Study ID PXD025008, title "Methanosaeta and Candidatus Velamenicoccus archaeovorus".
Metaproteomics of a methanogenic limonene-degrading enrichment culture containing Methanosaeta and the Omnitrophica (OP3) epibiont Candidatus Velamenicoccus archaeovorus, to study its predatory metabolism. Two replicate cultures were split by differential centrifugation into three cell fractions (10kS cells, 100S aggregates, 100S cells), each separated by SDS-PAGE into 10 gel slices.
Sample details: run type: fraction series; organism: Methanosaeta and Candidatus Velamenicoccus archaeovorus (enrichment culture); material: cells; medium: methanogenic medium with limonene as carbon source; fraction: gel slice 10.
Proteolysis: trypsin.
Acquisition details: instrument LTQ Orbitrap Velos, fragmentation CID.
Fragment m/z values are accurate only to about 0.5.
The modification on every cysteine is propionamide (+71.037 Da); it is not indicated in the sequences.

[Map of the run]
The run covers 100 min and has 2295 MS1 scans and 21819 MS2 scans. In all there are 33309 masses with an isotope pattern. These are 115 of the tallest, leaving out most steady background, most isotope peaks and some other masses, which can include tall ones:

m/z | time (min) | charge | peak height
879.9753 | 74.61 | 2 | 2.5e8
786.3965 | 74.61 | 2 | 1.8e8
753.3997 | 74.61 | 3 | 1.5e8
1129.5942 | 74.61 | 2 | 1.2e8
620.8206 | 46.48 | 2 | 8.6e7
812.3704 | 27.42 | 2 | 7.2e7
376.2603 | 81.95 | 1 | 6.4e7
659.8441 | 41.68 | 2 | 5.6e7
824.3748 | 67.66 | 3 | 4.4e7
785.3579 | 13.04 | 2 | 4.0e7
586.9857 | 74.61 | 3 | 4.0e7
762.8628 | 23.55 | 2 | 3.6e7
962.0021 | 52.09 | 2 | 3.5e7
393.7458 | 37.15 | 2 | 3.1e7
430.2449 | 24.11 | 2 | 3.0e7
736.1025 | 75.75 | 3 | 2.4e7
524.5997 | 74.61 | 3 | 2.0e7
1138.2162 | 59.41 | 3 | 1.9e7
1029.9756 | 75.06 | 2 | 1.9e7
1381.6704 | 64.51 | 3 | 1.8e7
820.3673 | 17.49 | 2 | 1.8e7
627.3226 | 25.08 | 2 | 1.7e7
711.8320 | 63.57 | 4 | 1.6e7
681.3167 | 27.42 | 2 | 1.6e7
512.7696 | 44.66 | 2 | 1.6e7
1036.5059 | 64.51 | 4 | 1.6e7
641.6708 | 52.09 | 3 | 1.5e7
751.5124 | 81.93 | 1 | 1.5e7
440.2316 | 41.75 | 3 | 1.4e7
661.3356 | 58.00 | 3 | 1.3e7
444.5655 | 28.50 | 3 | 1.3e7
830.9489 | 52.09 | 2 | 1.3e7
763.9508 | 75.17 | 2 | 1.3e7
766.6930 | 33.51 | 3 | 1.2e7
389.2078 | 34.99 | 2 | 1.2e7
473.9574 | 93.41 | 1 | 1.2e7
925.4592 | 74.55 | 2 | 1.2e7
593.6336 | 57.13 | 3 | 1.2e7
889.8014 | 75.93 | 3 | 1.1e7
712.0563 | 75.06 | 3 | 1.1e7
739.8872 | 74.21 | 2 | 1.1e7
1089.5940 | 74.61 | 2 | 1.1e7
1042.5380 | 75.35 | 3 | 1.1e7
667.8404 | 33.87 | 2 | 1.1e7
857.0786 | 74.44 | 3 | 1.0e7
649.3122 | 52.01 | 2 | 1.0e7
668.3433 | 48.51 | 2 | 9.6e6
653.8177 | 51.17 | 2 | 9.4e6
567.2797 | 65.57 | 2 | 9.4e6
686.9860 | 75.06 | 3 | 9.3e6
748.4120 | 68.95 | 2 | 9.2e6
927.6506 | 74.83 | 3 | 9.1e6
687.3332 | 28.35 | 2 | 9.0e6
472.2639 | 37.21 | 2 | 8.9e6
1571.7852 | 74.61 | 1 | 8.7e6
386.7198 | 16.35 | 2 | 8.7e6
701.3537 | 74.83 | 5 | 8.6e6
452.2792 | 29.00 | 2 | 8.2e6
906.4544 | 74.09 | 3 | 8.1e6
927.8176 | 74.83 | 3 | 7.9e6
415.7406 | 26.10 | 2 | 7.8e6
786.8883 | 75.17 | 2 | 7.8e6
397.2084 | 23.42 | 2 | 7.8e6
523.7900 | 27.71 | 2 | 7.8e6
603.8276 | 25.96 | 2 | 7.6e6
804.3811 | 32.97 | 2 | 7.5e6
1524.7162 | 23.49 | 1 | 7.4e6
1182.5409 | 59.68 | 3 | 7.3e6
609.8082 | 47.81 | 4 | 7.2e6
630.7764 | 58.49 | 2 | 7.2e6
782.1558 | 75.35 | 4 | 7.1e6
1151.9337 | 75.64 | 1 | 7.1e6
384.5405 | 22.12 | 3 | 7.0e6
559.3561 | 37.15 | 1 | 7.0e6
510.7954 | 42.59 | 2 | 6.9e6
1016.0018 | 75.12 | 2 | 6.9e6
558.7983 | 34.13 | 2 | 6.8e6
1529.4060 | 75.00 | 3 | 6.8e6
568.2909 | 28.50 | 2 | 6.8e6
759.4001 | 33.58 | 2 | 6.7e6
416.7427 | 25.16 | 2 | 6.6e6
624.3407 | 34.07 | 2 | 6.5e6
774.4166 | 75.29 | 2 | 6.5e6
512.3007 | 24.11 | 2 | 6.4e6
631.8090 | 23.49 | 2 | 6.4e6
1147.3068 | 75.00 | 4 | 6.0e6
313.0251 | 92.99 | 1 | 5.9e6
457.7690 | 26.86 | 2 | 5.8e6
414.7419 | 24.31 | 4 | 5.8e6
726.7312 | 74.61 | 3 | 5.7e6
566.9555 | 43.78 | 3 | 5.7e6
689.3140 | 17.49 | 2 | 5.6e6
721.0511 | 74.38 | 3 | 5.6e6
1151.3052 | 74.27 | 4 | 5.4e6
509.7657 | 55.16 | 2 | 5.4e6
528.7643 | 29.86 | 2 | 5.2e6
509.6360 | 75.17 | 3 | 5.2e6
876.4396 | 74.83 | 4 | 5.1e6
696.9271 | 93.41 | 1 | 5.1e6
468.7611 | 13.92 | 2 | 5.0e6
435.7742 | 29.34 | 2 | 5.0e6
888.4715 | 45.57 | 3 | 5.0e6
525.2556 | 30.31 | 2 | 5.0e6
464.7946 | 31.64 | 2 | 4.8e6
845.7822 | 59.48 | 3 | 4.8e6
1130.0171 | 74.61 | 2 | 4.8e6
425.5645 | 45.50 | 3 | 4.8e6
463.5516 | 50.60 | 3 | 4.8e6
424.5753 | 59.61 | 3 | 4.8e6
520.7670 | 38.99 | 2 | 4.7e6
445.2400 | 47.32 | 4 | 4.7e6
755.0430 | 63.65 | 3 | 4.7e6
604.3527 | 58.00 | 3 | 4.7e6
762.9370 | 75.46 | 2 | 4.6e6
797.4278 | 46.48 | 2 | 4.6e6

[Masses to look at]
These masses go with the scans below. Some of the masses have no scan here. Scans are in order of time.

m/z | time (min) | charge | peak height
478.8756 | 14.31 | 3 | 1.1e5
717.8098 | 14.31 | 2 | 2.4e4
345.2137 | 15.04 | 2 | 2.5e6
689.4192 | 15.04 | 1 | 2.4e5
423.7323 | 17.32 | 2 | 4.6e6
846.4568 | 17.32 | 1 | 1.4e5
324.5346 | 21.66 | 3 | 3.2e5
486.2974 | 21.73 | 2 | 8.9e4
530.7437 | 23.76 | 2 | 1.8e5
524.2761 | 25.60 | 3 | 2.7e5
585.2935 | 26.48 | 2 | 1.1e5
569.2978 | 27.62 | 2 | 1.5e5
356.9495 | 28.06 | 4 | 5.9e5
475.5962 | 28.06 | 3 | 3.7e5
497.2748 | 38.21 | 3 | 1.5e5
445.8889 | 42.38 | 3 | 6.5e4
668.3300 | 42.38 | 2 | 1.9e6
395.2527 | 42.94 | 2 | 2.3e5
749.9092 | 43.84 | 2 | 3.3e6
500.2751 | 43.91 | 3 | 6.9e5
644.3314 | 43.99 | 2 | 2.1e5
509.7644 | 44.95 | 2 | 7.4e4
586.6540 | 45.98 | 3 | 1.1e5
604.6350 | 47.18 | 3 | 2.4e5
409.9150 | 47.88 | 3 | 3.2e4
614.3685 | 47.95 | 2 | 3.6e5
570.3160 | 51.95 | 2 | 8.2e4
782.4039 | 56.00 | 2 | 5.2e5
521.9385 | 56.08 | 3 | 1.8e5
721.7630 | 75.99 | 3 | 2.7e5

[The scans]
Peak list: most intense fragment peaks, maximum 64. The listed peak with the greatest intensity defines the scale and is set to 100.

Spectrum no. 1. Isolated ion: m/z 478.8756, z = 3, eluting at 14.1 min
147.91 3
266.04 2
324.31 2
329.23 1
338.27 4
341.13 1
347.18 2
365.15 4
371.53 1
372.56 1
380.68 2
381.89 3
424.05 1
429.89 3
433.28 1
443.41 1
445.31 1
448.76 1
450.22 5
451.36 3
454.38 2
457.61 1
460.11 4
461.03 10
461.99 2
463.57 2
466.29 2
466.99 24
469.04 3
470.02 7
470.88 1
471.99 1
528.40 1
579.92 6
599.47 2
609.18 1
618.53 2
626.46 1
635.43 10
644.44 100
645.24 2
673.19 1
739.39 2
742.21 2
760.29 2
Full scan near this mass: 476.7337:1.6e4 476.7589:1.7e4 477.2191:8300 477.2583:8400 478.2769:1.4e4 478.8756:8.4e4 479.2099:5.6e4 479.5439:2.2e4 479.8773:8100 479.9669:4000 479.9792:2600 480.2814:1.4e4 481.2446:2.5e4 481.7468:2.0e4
Best candidate: AKGPSSFSGHDSEE (confidence 90%)
Peak labels: 147.91 is y1; 760.29 is y7; 380.68 is y7++; 338.27 is b7++; 381.89 is b8++; 579.92 is b12++; 644.44 is b13++; 461.03 is y4-H2O; 635.43 is b13-H2O++; 461.99 is y4-H2O isotope

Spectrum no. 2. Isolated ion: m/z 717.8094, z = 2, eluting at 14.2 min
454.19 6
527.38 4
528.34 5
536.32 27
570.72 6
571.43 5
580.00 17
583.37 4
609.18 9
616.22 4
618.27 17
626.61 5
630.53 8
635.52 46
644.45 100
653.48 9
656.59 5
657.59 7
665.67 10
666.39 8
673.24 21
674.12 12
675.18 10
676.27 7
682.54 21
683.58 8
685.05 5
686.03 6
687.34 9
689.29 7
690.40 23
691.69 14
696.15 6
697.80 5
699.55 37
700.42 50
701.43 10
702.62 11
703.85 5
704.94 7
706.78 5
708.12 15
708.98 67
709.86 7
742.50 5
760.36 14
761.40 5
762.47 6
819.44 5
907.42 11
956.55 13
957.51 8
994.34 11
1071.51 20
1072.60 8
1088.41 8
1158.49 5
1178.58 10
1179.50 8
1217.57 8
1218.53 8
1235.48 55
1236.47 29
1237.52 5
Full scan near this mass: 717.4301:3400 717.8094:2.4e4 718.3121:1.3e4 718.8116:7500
The same neutral mass as scan 1, at another charge and at about the same time. Shared peaks include scan 1's b12++, b13++ and y7.
Best candidate: AKGPSSFSGHDSEE (confidence 99%)
Peak labels: 616.22 is y5; 673.24 is y6; 760.36 is y7; 907.42 is y8; 454.19 is y8++; 994.34 is y9; 1178.58 is y11; 1235.48 is y12; 618.27 is y12++; 682.54 is y13++; 528.34 is b6; 762.47 is b8; 819.44 is b9; 956.55 is b10; 1071.51 is b11; 536.32 is b11++; 1158.49 is b12; 580.00 is b12++; 644.45 is b13++; 1217.57 is y12-H2O; 708.98 is prec-H2O++; 761.40 is y7 isotope; 957.51 is b10 isotope; 1072.60 is b11 isotope; 1179.50 is y11 isotope; 1236.47 is y12 isotope

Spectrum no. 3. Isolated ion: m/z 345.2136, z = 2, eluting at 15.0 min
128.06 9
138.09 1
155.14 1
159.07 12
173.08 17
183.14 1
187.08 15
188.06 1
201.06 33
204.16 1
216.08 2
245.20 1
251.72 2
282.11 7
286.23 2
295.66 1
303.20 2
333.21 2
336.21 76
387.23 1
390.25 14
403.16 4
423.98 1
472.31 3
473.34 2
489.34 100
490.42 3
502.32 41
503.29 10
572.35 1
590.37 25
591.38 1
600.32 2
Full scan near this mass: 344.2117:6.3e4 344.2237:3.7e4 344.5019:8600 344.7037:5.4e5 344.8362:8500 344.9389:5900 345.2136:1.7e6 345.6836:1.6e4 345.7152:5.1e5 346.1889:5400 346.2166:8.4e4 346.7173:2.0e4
Best candidate: VTVSVGK (confidence 90%)
Peak labels: 390.25 is y4; 489.34 is y5; 590.37 is y6; 201.06 is b2; 187.08 is y2-NH3; 286.23 is y3-NH3; 472.31 is y5-NH3; 282.11 is b3-H2O; 173.08 is a2; 336.21 is prec-H2O++; 490.42 is y5 isotope; 591.38 is y6 isotope

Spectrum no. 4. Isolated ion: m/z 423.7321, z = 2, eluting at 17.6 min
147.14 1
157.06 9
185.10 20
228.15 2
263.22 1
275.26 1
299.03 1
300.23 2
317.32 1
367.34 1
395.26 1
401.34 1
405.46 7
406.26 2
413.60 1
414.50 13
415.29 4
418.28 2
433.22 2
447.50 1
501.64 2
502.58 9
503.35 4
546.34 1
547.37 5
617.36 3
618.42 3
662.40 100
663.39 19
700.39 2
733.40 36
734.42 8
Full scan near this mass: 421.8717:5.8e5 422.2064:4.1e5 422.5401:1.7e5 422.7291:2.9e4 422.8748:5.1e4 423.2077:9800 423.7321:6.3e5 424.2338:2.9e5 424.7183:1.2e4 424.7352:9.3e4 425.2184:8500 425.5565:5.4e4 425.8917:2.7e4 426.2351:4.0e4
Best candidate: IADETGIK (confidence 99%)
Peak labels: 147.14 is y1; 547.37 is y5; 662.40 is y6; 733.40 is y7; 185.10 is b2; 700.39 is b7; 157.06 is a2; 414.50 is prec-H2O++; 663.39 is y6 isotope; 734.42 is y7 isotope

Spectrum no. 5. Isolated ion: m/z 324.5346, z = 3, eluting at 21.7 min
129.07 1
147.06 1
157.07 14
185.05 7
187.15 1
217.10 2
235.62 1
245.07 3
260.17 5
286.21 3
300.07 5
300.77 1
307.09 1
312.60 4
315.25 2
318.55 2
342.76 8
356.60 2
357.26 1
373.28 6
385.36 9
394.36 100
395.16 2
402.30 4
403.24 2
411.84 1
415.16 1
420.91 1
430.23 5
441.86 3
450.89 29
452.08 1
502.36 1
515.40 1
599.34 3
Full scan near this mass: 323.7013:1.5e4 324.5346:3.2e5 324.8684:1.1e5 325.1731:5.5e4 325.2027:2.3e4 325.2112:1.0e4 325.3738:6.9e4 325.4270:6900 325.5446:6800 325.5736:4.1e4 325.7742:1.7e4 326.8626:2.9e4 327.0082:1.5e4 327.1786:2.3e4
Best candidate: AIREEIIK (confidence 99%)
Peak labels: 260.17 is y2; 373.28 is y3; 394.36 is y6++; 450.89 is y7++; 185.05 is b2; 599.34 is b5; 300.07 is b5++; 356.60 is b6++; 385.36 is y6-H2O++; 441.86 is y7-H2O++; 157.07 is a2

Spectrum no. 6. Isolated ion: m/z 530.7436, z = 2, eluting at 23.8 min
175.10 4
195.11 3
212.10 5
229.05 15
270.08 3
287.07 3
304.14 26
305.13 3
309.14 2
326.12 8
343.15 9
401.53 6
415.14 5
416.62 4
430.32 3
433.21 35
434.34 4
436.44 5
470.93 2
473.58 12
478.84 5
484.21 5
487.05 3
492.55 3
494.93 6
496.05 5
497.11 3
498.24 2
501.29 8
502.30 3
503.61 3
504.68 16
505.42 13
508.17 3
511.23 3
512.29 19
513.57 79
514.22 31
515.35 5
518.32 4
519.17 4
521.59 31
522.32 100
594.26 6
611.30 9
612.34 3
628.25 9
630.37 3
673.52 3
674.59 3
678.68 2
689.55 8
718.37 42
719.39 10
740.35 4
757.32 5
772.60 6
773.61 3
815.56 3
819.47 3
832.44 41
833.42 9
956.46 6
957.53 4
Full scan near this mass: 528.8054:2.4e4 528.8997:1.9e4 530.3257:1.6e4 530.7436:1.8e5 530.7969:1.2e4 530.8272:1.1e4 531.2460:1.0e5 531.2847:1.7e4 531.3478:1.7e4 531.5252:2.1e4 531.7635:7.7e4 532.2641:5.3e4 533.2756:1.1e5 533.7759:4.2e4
Best candidate: NNNWVEER (confidence 99%)
Peak labels: 175.10 is y1; 304.14 is y2; 433.21 is y3; 718.37 is y5; 832.44 is y6; 473.58 is y7++; 229.05 is b2; 343.15 is b3; 628.25 is b5; 757.32 is b6; 415.14 is y3-H2O; 212.10 is b2-NH3; 326.12 is b3-NH3; 511.23 is b4-H2O; 512.29 is b4-NH3; 611.30 is b5-NH3; 740.35 is b6-NH3; 501.29 is a4; 521.59 is prec-H2O++; 434.34 is y3 isotope; 612.34 is b5-NH3 isotope; 719.39 is y5 isotope; 833.42 is y6 isotope

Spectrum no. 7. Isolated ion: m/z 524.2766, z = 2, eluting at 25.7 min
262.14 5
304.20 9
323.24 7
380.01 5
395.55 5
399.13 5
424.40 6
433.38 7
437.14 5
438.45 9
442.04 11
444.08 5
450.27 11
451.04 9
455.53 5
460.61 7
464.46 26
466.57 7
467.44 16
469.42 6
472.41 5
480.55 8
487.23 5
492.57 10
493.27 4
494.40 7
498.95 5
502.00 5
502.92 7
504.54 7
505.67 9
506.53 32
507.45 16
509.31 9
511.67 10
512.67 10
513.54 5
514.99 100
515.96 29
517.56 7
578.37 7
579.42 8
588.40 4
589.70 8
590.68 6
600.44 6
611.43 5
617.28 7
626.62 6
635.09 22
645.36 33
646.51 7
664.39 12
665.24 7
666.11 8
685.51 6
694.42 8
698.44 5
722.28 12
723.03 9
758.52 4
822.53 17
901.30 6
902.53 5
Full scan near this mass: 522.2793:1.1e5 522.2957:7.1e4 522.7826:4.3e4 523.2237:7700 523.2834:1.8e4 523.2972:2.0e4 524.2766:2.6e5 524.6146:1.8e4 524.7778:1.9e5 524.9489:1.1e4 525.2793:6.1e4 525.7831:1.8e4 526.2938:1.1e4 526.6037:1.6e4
Best candidate: unidentified

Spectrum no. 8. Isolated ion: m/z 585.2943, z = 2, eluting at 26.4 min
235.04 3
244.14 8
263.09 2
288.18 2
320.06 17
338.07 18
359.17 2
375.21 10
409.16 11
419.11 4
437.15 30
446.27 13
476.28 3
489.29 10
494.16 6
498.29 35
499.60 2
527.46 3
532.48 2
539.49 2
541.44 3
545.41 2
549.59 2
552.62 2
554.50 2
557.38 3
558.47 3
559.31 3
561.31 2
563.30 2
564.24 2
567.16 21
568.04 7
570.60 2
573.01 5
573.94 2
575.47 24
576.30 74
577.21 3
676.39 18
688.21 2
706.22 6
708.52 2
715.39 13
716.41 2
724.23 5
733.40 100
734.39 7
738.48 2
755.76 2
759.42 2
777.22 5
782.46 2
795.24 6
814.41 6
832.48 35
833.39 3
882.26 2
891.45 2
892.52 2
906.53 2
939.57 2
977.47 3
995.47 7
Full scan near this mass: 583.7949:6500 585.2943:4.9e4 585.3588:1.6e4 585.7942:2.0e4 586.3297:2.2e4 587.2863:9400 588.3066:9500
Best candidate: SSYVGTEASLR (confidence 99%)
Peak labels: 288.18 is y2; 375.21 is y3; 446.27 is y4; 676.39 is y6; 733.40 is y7; 832.48 is y8; 498.29 is y9++; 338.07 is b3; 437.15 is b4; 494.16 is b5; 724.23 is b7; 795.24 is b8; 882.26 is b9; 715.39 is y7-H2O; 814.41 is y8-H2O; 489.29 is y9-H2O++; 320.06 is b3-H2O; 419.11 is b4-H2O; 476.28 is b5-H2O; 706.22 is b7-H2O; 777.22 is b8-H2O; 409.16 is a4; 567.16 is a6; 576.30 is prec-H2O++; 734.39 is y7 isotope; 833.39 is y8 isotope

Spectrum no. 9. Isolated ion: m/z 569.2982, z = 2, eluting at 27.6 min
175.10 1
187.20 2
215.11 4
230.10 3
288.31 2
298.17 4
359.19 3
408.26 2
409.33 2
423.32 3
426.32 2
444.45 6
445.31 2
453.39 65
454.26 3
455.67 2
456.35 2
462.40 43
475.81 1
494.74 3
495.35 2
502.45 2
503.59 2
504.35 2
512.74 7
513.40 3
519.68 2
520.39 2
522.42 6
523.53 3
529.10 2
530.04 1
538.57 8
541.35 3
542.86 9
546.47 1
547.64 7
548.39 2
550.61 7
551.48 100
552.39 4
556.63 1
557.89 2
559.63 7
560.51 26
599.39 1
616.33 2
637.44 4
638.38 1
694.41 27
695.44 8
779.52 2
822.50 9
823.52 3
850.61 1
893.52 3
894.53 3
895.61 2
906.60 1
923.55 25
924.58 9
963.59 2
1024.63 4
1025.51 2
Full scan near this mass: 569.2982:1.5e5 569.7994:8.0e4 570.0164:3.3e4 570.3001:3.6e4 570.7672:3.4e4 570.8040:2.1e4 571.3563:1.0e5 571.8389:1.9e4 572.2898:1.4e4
Best candidate: ITTQGDYALR (confidence 99%)
Peak labels: 359.19 is y3; 522.42 is y4; 637.44 is y5; 694.41 is y6; 822.50 is y7; 923.55 is y8; 462.40 is y8++; 1024.63 is y9; 215.11 is b2; 444.45 is b4; 616.33 is b6; 963.59 is b9; 453.39 is y8-H2O++; 298.17 is b3-H2O; 187.20 is a2; 560.51 is prec-H2O++; 445.31 is b4 isotope; 638.38 is y5 isotope; 695.44 is y6 isotope; 823.52 is y7 isotope; 924.58 is y8 isotope; 1025.51 is y9 isotope

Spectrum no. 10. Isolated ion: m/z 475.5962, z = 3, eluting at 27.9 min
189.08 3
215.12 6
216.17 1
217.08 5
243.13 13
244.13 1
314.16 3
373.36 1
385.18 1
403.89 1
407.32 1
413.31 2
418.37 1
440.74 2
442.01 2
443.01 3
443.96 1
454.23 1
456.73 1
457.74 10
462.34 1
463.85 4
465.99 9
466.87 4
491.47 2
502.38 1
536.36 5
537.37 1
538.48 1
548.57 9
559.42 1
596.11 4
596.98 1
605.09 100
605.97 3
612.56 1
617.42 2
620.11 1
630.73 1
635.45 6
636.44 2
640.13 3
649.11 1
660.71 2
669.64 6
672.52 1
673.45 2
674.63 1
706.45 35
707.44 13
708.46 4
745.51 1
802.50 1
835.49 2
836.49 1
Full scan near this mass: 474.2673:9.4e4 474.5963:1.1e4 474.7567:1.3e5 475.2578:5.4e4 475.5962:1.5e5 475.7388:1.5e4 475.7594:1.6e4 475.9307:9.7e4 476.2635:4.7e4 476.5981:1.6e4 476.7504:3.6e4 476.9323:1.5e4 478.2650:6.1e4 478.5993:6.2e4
Best candidate: SELNVHKDLLEK (confidence 99%)
Peak labels: 442.01 is y7++; 548.57 is y9++; 605.09 is y10++; 669.64 is y11++; 217.08 is b2; 640.13 is b11++; 189.08 is a2

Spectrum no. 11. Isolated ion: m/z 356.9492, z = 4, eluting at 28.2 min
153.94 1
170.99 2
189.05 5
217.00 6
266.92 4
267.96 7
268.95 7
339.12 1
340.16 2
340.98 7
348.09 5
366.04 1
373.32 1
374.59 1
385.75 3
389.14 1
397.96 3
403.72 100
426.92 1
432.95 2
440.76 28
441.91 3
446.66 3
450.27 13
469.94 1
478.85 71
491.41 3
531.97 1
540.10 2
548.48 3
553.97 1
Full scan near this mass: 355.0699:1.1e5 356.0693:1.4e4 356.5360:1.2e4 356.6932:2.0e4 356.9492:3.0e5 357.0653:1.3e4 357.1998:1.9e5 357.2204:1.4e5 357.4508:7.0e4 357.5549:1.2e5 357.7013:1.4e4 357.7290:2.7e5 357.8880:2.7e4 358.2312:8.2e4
Best candidate: SELNVHKDLLEK (confidence 99%)
Peak labels: 491.41 is y8++; 548.48 is y9++; 403.72 is y10+++; 217.00 is b2; 440.76 is y11-H2O+++; 189.05 is a2

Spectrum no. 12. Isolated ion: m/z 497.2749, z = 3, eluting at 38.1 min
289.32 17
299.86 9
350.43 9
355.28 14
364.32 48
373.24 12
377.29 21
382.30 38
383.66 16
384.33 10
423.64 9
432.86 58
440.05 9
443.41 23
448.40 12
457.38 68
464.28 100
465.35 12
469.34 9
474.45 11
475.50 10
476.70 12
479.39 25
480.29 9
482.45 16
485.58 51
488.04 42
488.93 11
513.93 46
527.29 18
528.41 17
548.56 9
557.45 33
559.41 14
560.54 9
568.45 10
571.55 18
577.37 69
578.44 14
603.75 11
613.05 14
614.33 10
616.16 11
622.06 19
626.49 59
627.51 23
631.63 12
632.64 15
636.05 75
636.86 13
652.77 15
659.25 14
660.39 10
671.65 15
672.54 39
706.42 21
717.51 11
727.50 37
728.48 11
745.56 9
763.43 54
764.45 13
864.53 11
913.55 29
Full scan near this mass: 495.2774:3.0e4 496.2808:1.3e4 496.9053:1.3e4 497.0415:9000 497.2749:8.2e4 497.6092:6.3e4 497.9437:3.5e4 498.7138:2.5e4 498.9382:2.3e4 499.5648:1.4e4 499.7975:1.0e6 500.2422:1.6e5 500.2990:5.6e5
Best candidate: KILGDVTGEISETK (confidence 99%)
Peak labels: 377.29 is y3; 464.28 is y4; 577.37 is y5; 289.32 is y5++; 706.42 is y6; 763.43 is y7; 382.30 is y7++; 864.53 is y8; 432.86 is y8++; 482.45 is y9++; 568.45 is y11++; 355.28 is b3; 527.29 is b5; 626.49 is b6; 727.50 is b7; 364.32 is b7++; 913.55 is b9; 457.38 is b9++; 513.93 is b10++; 557.45 is b11++; 622.06 is b12++; 672.54 is b13++; 465.35 is y4 isotope; 578.44 is y5 isotope; 627.51 is b6 isotope; 728.48 is b7 isotope; 764.45 is y7 isotope

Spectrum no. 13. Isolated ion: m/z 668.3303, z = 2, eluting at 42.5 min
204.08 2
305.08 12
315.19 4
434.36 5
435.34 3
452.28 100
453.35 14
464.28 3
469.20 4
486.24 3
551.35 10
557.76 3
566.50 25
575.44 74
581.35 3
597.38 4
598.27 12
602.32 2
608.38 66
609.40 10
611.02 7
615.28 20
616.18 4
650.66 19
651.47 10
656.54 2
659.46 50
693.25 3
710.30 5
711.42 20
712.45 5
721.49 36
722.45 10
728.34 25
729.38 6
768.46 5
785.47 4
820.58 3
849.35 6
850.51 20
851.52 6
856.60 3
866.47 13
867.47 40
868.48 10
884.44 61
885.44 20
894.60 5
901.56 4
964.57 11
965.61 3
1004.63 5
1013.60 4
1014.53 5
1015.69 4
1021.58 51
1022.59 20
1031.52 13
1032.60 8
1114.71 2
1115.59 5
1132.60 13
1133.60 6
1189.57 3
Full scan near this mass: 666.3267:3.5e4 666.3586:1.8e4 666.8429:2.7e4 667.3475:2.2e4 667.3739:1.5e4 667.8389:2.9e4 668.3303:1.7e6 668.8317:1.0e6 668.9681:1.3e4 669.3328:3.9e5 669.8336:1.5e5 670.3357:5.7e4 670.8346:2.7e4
Best candidate: DAQGNEIGVFTGK (confidence 99%)
Peak labels: 204.08 is y2; 452.28 is y4; 551.35 is y5; 608.38 is y6; 721.49 is y7; 850.51 is y8; 964.57 is y9; 1021.58 is y10; 575.44 is y11++; 611.02 is y12++; 315.19 is b3; 486.24 is b5; 615.28 is b6; 728.34 is b7; 785.47 is b8; 884.44 is b9; 1031.52 is b10; 1132.60 is b11; 1189.57 is b12; 434.36 is y4-H2O; 1004.63 is y10-NH3; 566.50 is y11-H2O++; 469.20 is b5-NH3; 597.38 is b6-H2O; 598.27 is b6-NH3; 710.30 is b7-H2O; 711.42 is b7-NH3; 768.46 is b8-NH3; 866.47 is b9-H2O; 1013.60 is b10-H2O; 1014.53 is b10-NH3; 1114.71 is b11-H2O; 1115.59 is b11-NH3; 305.08 is y3 or y6++; 659.46 is prec-H2O++; 453.35 is y4 isotope; 609.40 is y6 isotope; 616.18 is b6 isotope; 712.45 is b7-NH3 isotope; 722.45 is y7 isotope; 729.38 is b7 isotope; 851.52 is y8 isotope; 885.44 is b9 isotope; 965.61 is y9 isotope; 1022.59 is y10 isotope; 1032.60 is b10 isotope; 1133.60 is b11 isotope

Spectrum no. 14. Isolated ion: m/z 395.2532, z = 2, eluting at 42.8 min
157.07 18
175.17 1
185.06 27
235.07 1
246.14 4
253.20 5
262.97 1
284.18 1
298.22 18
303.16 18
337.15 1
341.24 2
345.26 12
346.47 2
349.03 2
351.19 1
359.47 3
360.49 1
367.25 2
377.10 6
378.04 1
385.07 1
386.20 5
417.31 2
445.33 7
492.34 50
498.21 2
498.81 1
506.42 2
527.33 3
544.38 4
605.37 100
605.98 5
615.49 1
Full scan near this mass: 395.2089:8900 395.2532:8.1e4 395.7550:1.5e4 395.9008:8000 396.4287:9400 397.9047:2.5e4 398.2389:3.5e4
Best candidate: ALLFVAR (confidence 99%)
Peak labels: 175.17 is y1; 246.14 is y2; 345.26 is y3; 492.34 is y4; 605.37 is y5; 303.16 is y5++; 185.06 is b2; 298.22 is b3; 445.33 is b4; 544.38 is b5; 527.33 is b5-NH3; 157.07 is a2 or y1-H2O; 386.20 is prec-H2O++

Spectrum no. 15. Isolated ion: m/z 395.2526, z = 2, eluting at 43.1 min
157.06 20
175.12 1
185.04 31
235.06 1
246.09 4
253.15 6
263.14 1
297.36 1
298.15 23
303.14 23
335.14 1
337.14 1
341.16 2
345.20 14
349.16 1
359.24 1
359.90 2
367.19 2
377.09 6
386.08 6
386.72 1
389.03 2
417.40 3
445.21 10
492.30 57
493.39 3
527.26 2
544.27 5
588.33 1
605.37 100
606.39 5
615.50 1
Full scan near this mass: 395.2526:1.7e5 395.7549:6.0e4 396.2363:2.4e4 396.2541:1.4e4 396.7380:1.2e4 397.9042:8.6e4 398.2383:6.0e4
The same precursor as scan 14 and at about the same time. Shared peaks include that scan's b3, b4, b5, y2, y3, y4, y5 and y5++.
Best candidate: ALLFVAR (confidence 99%)
Peak labels: 246.09 is y2; 345.20 is y3; 492.30 is y4; 605.37 is y5; 303.14 is y5++; 359.90 is y6++; 185.04 is b2; 298.15 is b3; 445.21 is b4; 544.27 is b5; 527.26 is b5-NH3; 157.06 is a2 or y1-H2O; 493.39 is y4 isotope; 606.39 is y5 isotope

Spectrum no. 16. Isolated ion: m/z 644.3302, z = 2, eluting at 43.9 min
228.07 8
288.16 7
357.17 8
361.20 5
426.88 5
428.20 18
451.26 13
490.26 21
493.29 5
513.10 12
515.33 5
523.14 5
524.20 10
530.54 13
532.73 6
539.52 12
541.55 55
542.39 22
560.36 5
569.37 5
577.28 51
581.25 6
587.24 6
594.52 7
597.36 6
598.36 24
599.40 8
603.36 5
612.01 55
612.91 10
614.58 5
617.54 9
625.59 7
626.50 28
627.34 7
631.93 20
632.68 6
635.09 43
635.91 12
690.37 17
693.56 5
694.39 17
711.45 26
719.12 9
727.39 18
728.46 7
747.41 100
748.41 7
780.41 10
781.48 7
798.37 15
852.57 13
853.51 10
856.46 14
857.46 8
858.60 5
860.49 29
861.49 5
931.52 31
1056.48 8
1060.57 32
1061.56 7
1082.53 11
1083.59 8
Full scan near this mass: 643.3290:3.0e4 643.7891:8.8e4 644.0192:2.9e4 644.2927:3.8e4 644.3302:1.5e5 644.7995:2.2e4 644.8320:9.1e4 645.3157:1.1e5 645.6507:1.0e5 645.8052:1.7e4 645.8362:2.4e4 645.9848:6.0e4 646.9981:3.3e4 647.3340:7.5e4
Best candidate: NLEALGLSEEGR (confidence 99%)
Peak labels: 361.20 is y3; 490.26 is y4; 577.28 is y5; 690.37 is y6; 747.41 is y7; 860.49 is y8; 931.52 is y9; 1060.57 is y10; 228.07 is b2; 357.17 is b3; 428.20 is b4; 598.36 is b6; 711.45 is b7; 798.37 is b8; 1056.48 is b10; 560.36 is y5-NH3; 581.25 is b6-NH3; 693.56 is b7-H2O; 694.39 is b7-NH3; 780.41 is b8-H2O; 635.09 is prec-H2O++; 599.40 is b6 isotope; 748.41 is y7 isotope; 861.49 is y8 isotope; 1061.56 is y10 isotope

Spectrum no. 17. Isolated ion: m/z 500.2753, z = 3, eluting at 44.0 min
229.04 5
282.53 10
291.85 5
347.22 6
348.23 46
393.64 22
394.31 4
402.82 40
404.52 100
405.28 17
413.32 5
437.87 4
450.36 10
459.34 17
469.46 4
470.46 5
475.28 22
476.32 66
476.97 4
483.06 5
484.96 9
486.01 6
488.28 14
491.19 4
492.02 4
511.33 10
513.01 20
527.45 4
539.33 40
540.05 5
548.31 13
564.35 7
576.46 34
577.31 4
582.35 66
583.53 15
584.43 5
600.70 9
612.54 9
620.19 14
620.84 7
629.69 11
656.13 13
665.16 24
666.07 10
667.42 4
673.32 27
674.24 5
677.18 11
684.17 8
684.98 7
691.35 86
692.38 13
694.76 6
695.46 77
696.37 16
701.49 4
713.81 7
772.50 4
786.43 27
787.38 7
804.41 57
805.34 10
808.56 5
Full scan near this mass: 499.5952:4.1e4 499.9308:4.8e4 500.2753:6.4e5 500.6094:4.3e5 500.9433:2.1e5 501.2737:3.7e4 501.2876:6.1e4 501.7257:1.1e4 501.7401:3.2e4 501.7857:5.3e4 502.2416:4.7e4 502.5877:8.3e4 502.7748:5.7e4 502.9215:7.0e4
Best candidate: IGAPATAIIDTAGAEK (confidence 99%)
Peak labels: 347.22 is y3; 475.28 is y5; 576.46 is y6; 691.35 is y7; 804.41 is y8; 402.82 is y8++; 459.34 is y9++; 629.69 is y13++; 665.16 is y14++; 511.33 is b6; 582.35 is b7; 695.46 is b8; 348.23 is b8++; 808.56 is b9; 513.01 is b11++; 548.31 is b12++; 612.54 is b14++; 677.18 is b15++; 673.32 is y7-H2O; 786.43 is y8-H2O; 450.36 is y9-H2O++; 564.35 is b7-H2O; 539.33 is b12-H2O++; 577.31 is y6 isotope; 583.53 is b7 isotope; 674.24 is y7-H2O isotope; 692.38 is y7 isotope; 696.37 is b8 isotope; 805.34 is y8 isotope

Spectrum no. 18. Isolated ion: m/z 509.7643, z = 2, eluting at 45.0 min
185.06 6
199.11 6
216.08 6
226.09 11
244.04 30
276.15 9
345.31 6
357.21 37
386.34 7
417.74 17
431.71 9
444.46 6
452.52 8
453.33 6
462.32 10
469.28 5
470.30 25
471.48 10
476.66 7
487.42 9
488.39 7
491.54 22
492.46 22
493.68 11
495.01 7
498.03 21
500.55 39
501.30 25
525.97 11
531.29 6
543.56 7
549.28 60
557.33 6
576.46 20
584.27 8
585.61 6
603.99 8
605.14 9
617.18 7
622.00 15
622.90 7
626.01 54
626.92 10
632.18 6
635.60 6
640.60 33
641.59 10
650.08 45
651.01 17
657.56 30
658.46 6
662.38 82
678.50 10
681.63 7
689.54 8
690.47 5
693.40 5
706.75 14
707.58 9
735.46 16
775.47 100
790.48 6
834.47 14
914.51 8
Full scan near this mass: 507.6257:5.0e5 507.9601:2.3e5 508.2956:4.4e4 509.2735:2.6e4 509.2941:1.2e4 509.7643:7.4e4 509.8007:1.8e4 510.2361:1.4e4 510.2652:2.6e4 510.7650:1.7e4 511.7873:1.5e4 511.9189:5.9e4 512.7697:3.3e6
Best candidate: NELLSWEK (confidence 99%)
Peak labels: 276.15 is y2; 462.32 is y3; 549.28 is y4; 662.38 is y5; 775.47 is y6; 244.04 is b2; 357.21 is b3; 470.30 is b4; 557.33 is b5; 531.29 is y4-H2O; 226.09 is b2-H2O; 216.08 is a2; 500.55 is prec-H2O++; 471.48 is b4 isotope

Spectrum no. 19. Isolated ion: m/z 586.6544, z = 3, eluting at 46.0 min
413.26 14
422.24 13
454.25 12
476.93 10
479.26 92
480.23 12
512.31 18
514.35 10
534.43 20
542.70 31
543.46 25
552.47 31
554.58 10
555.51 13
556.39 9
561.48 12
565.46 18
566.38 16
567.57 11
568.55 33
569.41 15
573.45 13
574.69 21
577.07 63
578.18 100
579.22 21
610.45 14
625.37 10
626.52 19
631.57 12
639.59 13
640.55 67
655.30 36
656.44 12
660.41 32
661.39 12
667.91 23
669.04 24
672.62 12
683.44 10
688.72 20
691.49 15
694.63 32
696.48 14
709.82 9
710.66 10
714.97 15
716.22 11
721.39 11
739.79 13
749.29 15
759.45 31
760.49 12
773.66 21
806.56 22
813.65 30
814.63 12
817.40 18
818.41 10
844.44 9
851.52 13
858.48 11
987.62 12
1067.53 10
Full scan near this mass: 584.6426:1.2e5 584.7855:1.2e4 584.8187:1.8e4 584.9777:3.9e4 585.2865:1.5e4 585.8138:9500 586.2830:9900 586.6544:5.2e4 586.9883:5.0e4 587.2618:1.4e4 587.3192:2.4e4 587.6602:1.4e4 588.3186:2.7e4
Best candidate: GKLDAVAPVTDIVGM[+15.9949]QK (confidence 99%)
Peak labels: 422.24 is y3; 479.26 is y4; 578.18 is y5; 691.49 is y6; 454.25 is y8++; 552.47 is y10++; 655.30 is b7; 851.52 is b9; 476.93 is b10++; 1067.53 is b11; 534.43 is b11++; 640.55 is b13++; 669.04 is b14++; 806.56 is b16++ or y7; 480.23 is y4 isotope; 579.22 is y5 isotope; 656.44 is b7 isotope

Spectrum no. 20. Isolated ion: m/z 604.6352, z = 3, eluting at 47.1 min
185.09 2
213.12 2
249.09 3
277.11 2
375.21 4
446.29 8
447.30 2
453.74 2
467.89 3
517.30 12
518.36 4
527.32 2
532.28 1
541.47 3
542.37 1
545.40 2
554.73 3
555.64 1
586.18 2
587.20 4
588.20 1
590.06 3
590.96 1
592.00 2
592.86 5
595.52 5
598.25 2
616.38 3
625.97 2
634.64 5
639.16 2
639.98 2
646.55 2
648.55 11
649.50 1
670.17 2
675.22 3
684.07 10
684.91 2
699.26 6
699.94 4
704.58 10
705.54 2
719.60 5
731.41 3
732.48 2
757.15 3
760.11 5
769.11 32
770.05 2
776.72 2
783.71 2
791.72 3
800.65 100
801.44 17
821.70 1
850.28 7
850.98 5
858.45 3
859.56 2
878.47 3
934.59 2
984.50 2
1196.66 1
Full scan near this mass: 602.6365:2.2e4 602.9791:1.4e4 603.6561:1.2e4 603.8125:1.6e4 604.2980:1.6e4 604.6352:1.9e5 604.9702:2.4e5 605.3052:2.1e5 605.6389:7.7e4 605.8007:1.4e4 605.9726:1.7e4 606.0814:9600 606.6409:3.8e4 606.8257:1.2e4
Best candidate: IVSDPEHGVFDVAAAER (confidence 99%)
Peak labels: 375.21 is y3; 446.29 is y4; 517.30 is y5; 616.38 is y6; 731.41 is y7; 878.47 is y8; 699.26 is y13++; 757.15 is y14++; 800.65 is y15++; 850.28 is y16++; 213.12 is b2; 934.59 is b9; 467.89 is b9++; 541.47 is b10++; 648.55 is b12++; 684.07 is b13++; 719.60 is b14++; 185.09 is a2; 447.30 is y4 isotope; 518.36 is y5 isotope; 732.48 is y7 isotope

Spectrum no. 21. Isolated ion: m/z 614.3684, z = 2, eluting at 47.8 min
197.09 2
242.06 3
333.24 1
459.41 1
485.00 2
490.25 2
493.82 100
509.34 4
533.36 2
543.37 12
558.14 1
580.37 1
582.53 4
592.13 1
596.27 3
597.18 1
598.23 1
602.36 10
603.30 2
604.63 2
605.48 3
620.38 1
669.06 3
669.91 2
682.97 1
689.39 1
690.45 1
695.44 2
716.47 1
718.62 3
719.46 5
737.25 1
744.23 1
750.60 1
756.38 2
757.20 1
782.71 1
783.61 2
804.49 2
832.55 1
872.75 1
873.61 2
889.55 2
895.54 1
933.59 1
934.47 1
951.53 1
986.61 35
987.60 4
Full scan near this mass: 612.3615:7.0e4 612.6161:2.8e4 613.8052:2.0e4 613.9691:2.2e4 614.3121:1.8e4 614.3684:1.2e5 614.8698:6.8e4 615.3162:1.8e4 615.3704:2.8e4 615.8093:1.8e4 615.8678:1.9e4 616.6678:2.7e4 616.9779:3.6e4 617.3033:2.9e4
Best candidate: AAVPGLVSSLSVK (confidence 99%)
Peak labels: 719.46 is y7; 986.61 is y10; 493.82 is y10++; 543.37 is y11++; 242.06 is b3; 509.34 is b6; 602.36 is y6-H2O; 605.48 is prec-H2O++; 987.60 is y10 isotope

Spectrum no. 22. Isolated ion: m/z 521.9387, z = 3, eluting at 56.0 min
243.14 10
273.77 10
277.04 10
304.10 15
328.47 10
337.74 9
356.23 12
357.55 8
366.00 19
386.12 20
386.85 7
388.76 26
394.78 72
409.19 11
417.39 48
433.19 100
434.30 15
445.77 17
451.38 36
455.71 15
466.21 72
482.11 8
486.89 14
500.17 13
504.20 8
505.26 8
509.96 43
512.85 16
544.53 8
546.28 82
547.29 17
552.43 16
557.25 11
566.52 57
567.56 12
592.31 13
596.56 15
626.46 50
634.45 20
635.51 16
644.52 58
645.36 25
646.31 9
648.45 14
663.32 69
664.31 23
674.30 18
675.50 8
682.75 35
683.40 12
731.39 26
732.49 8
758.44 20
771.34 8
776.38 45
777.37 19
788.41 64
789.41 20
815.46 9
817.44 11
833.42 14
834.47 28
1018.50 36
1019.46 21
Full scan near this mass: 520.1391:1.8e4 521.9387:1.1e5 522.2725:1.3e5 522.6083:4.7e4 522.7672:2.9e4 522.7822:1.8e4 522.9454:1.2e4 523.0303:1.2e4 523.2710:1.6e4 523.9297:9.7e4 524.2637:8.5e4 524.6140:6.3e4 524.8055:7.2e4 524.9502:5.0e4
Best candidate: IYSLDALGGQIEER (confidence 99%)
Peak labels: 304.10 is y2; 433.19 is y3; 546.28 is y4; 273.77 is y4++; 674.30 is y5; 337.74 is y5++; 731.39 is y6; 788.41 is y7; 394.78 is y7++; 451.38 is y8++; 486.89 is y9++; 544.53 is y10++; 644.52 is y12++; 592.31 is b5; 663.32 is b6; 776.38 is b7; 388.76 is b7++; 833.42 is b8; 417.39 is b8++; 445.77 is b9++; 1018.50 is b10; 509.96 is b10++; 566.52 is b11++; 771.34 is y7-NH3; 758.44 is b7-H2O; 815.46 is b8-H2O; 557.25 is b11-H2O++; 434.30 is y3 isotope; 547.29 is y4 isotope; 664.31 is b6 isotope; 732.49 is y6 isotope; 777.37 is b7 isotope; 789.41 is y7 isotope; 1019.46 is b10 isotope

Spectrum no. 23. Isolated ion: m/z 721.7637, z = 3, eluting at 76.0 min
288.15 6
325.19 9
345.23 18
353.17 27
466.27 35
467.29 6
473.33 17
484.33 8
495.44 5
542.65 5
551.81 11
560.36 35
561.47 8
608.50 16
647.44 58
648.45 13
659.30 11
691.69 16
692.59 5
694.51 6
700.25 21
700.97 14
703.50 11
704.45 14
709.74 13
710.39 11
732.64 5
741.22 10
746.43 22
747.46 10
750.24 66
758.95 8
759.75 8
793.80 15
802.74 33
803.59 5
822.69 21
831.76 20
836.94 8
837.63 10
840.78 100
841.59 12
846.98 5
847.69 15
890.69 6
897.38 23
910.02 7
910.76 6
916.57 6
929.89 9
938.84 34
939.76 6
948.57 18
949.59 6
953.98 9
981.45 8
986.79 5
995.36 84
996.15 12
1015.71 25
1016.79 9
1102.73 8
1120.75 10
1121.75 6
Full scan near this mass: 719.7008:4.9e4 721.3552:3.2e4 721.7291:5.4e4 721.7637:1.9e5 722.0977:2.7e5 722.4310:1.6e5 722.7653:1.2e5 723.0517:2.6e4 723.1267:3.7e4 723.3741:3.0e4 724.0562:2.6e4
Best candidate: EQILPLPVVLITTVSSQGIR (confidence 99%)
Peak labels: 288.15 is y2; 345.23 is y3; 473.33 is y4; 560.36 is y5; 647.44 is y6; 746.43 is y7; 948.57 is y9; 840.78 is y16++; 897.38 is y17++; 953.98 is y18++; 484.33 is b4; 694.51 is b6; 890.69 is b8; 1102.73 is b10; 551.81 is b10++; 608.50 is b11++; 659.30 is b12++; 709.74 is b13++; 758.95 is b14++; 802.74 is b15++; 910.02 is b17++; 938.84 is b18++; 995.36 is b19++; 353.17 is b3-H2O; 466.27 is b4-H2O; 750.24 is b14-H2O++; 836.94 is b16-H2O++; 561.47 is y5 isotope; 648.45 is y6 isotope; 747.46 is y7 isotope; 949.59 is y9 isotope

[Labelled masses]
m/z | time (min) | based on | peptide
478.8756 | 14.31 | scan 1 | AKGPSSFSGHDSEE
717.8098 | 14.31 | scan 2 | AKGPSSFSGHDSEE
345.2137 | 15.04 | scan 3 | VTVSVGK
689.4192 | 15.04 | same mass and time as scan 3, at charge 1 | VTVSVGK
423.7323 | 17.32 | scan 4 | IADETGIK
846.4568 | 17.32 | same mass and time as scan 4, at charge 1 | IADETGIK
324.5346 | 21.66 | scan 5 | AIREEIIK
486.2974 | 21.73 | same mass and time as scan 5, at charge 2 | AIREEIIK
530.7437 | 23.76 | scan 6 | NNNWVEER
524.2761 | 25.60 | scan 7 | no label
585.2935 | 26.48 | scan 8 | SSYVGTEASLR
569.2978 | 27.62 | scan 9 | ITTQGDYALR
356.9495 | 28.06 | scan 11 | SELNVHKDLLEK
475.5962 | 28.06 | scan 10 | SELNVHKDLLEK
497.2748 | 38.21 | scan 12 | KILGDVTGEISETK
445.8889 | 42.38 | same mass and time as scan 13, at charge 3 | DAQGNEIGVFTGK
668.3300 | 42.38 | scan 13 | DAQGNEIGVFTGK
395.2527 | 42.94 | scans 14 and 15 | ALLFVAR
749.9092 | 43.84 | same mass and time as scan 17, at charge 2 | IGAPATAIIDTAGAEK
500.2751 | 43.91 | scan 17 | IGAPATAIIDTAGAEK
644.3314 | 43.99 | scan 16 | NLEALGLSEEGR
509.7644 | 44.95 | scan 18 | NELLSWEK
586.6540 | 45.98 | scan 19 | GKLDAVAPVTDIVGM[+15.9949]QK
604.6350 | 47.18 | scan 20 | IVSDPEHGVFDVAAAER
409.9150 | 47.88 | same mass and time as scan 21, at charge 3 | AAVPGLVSSLSVK
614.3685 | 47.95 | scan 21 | AAVPGLVSSLSVK
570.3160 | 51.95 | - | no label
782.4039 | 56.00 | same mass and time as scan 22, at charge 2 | IYSLDALGGQIEER
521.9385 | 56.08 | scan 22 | IYSLDALGGQIEER
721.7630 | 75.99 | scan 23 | EQILPLPVVLITTVSSQGIR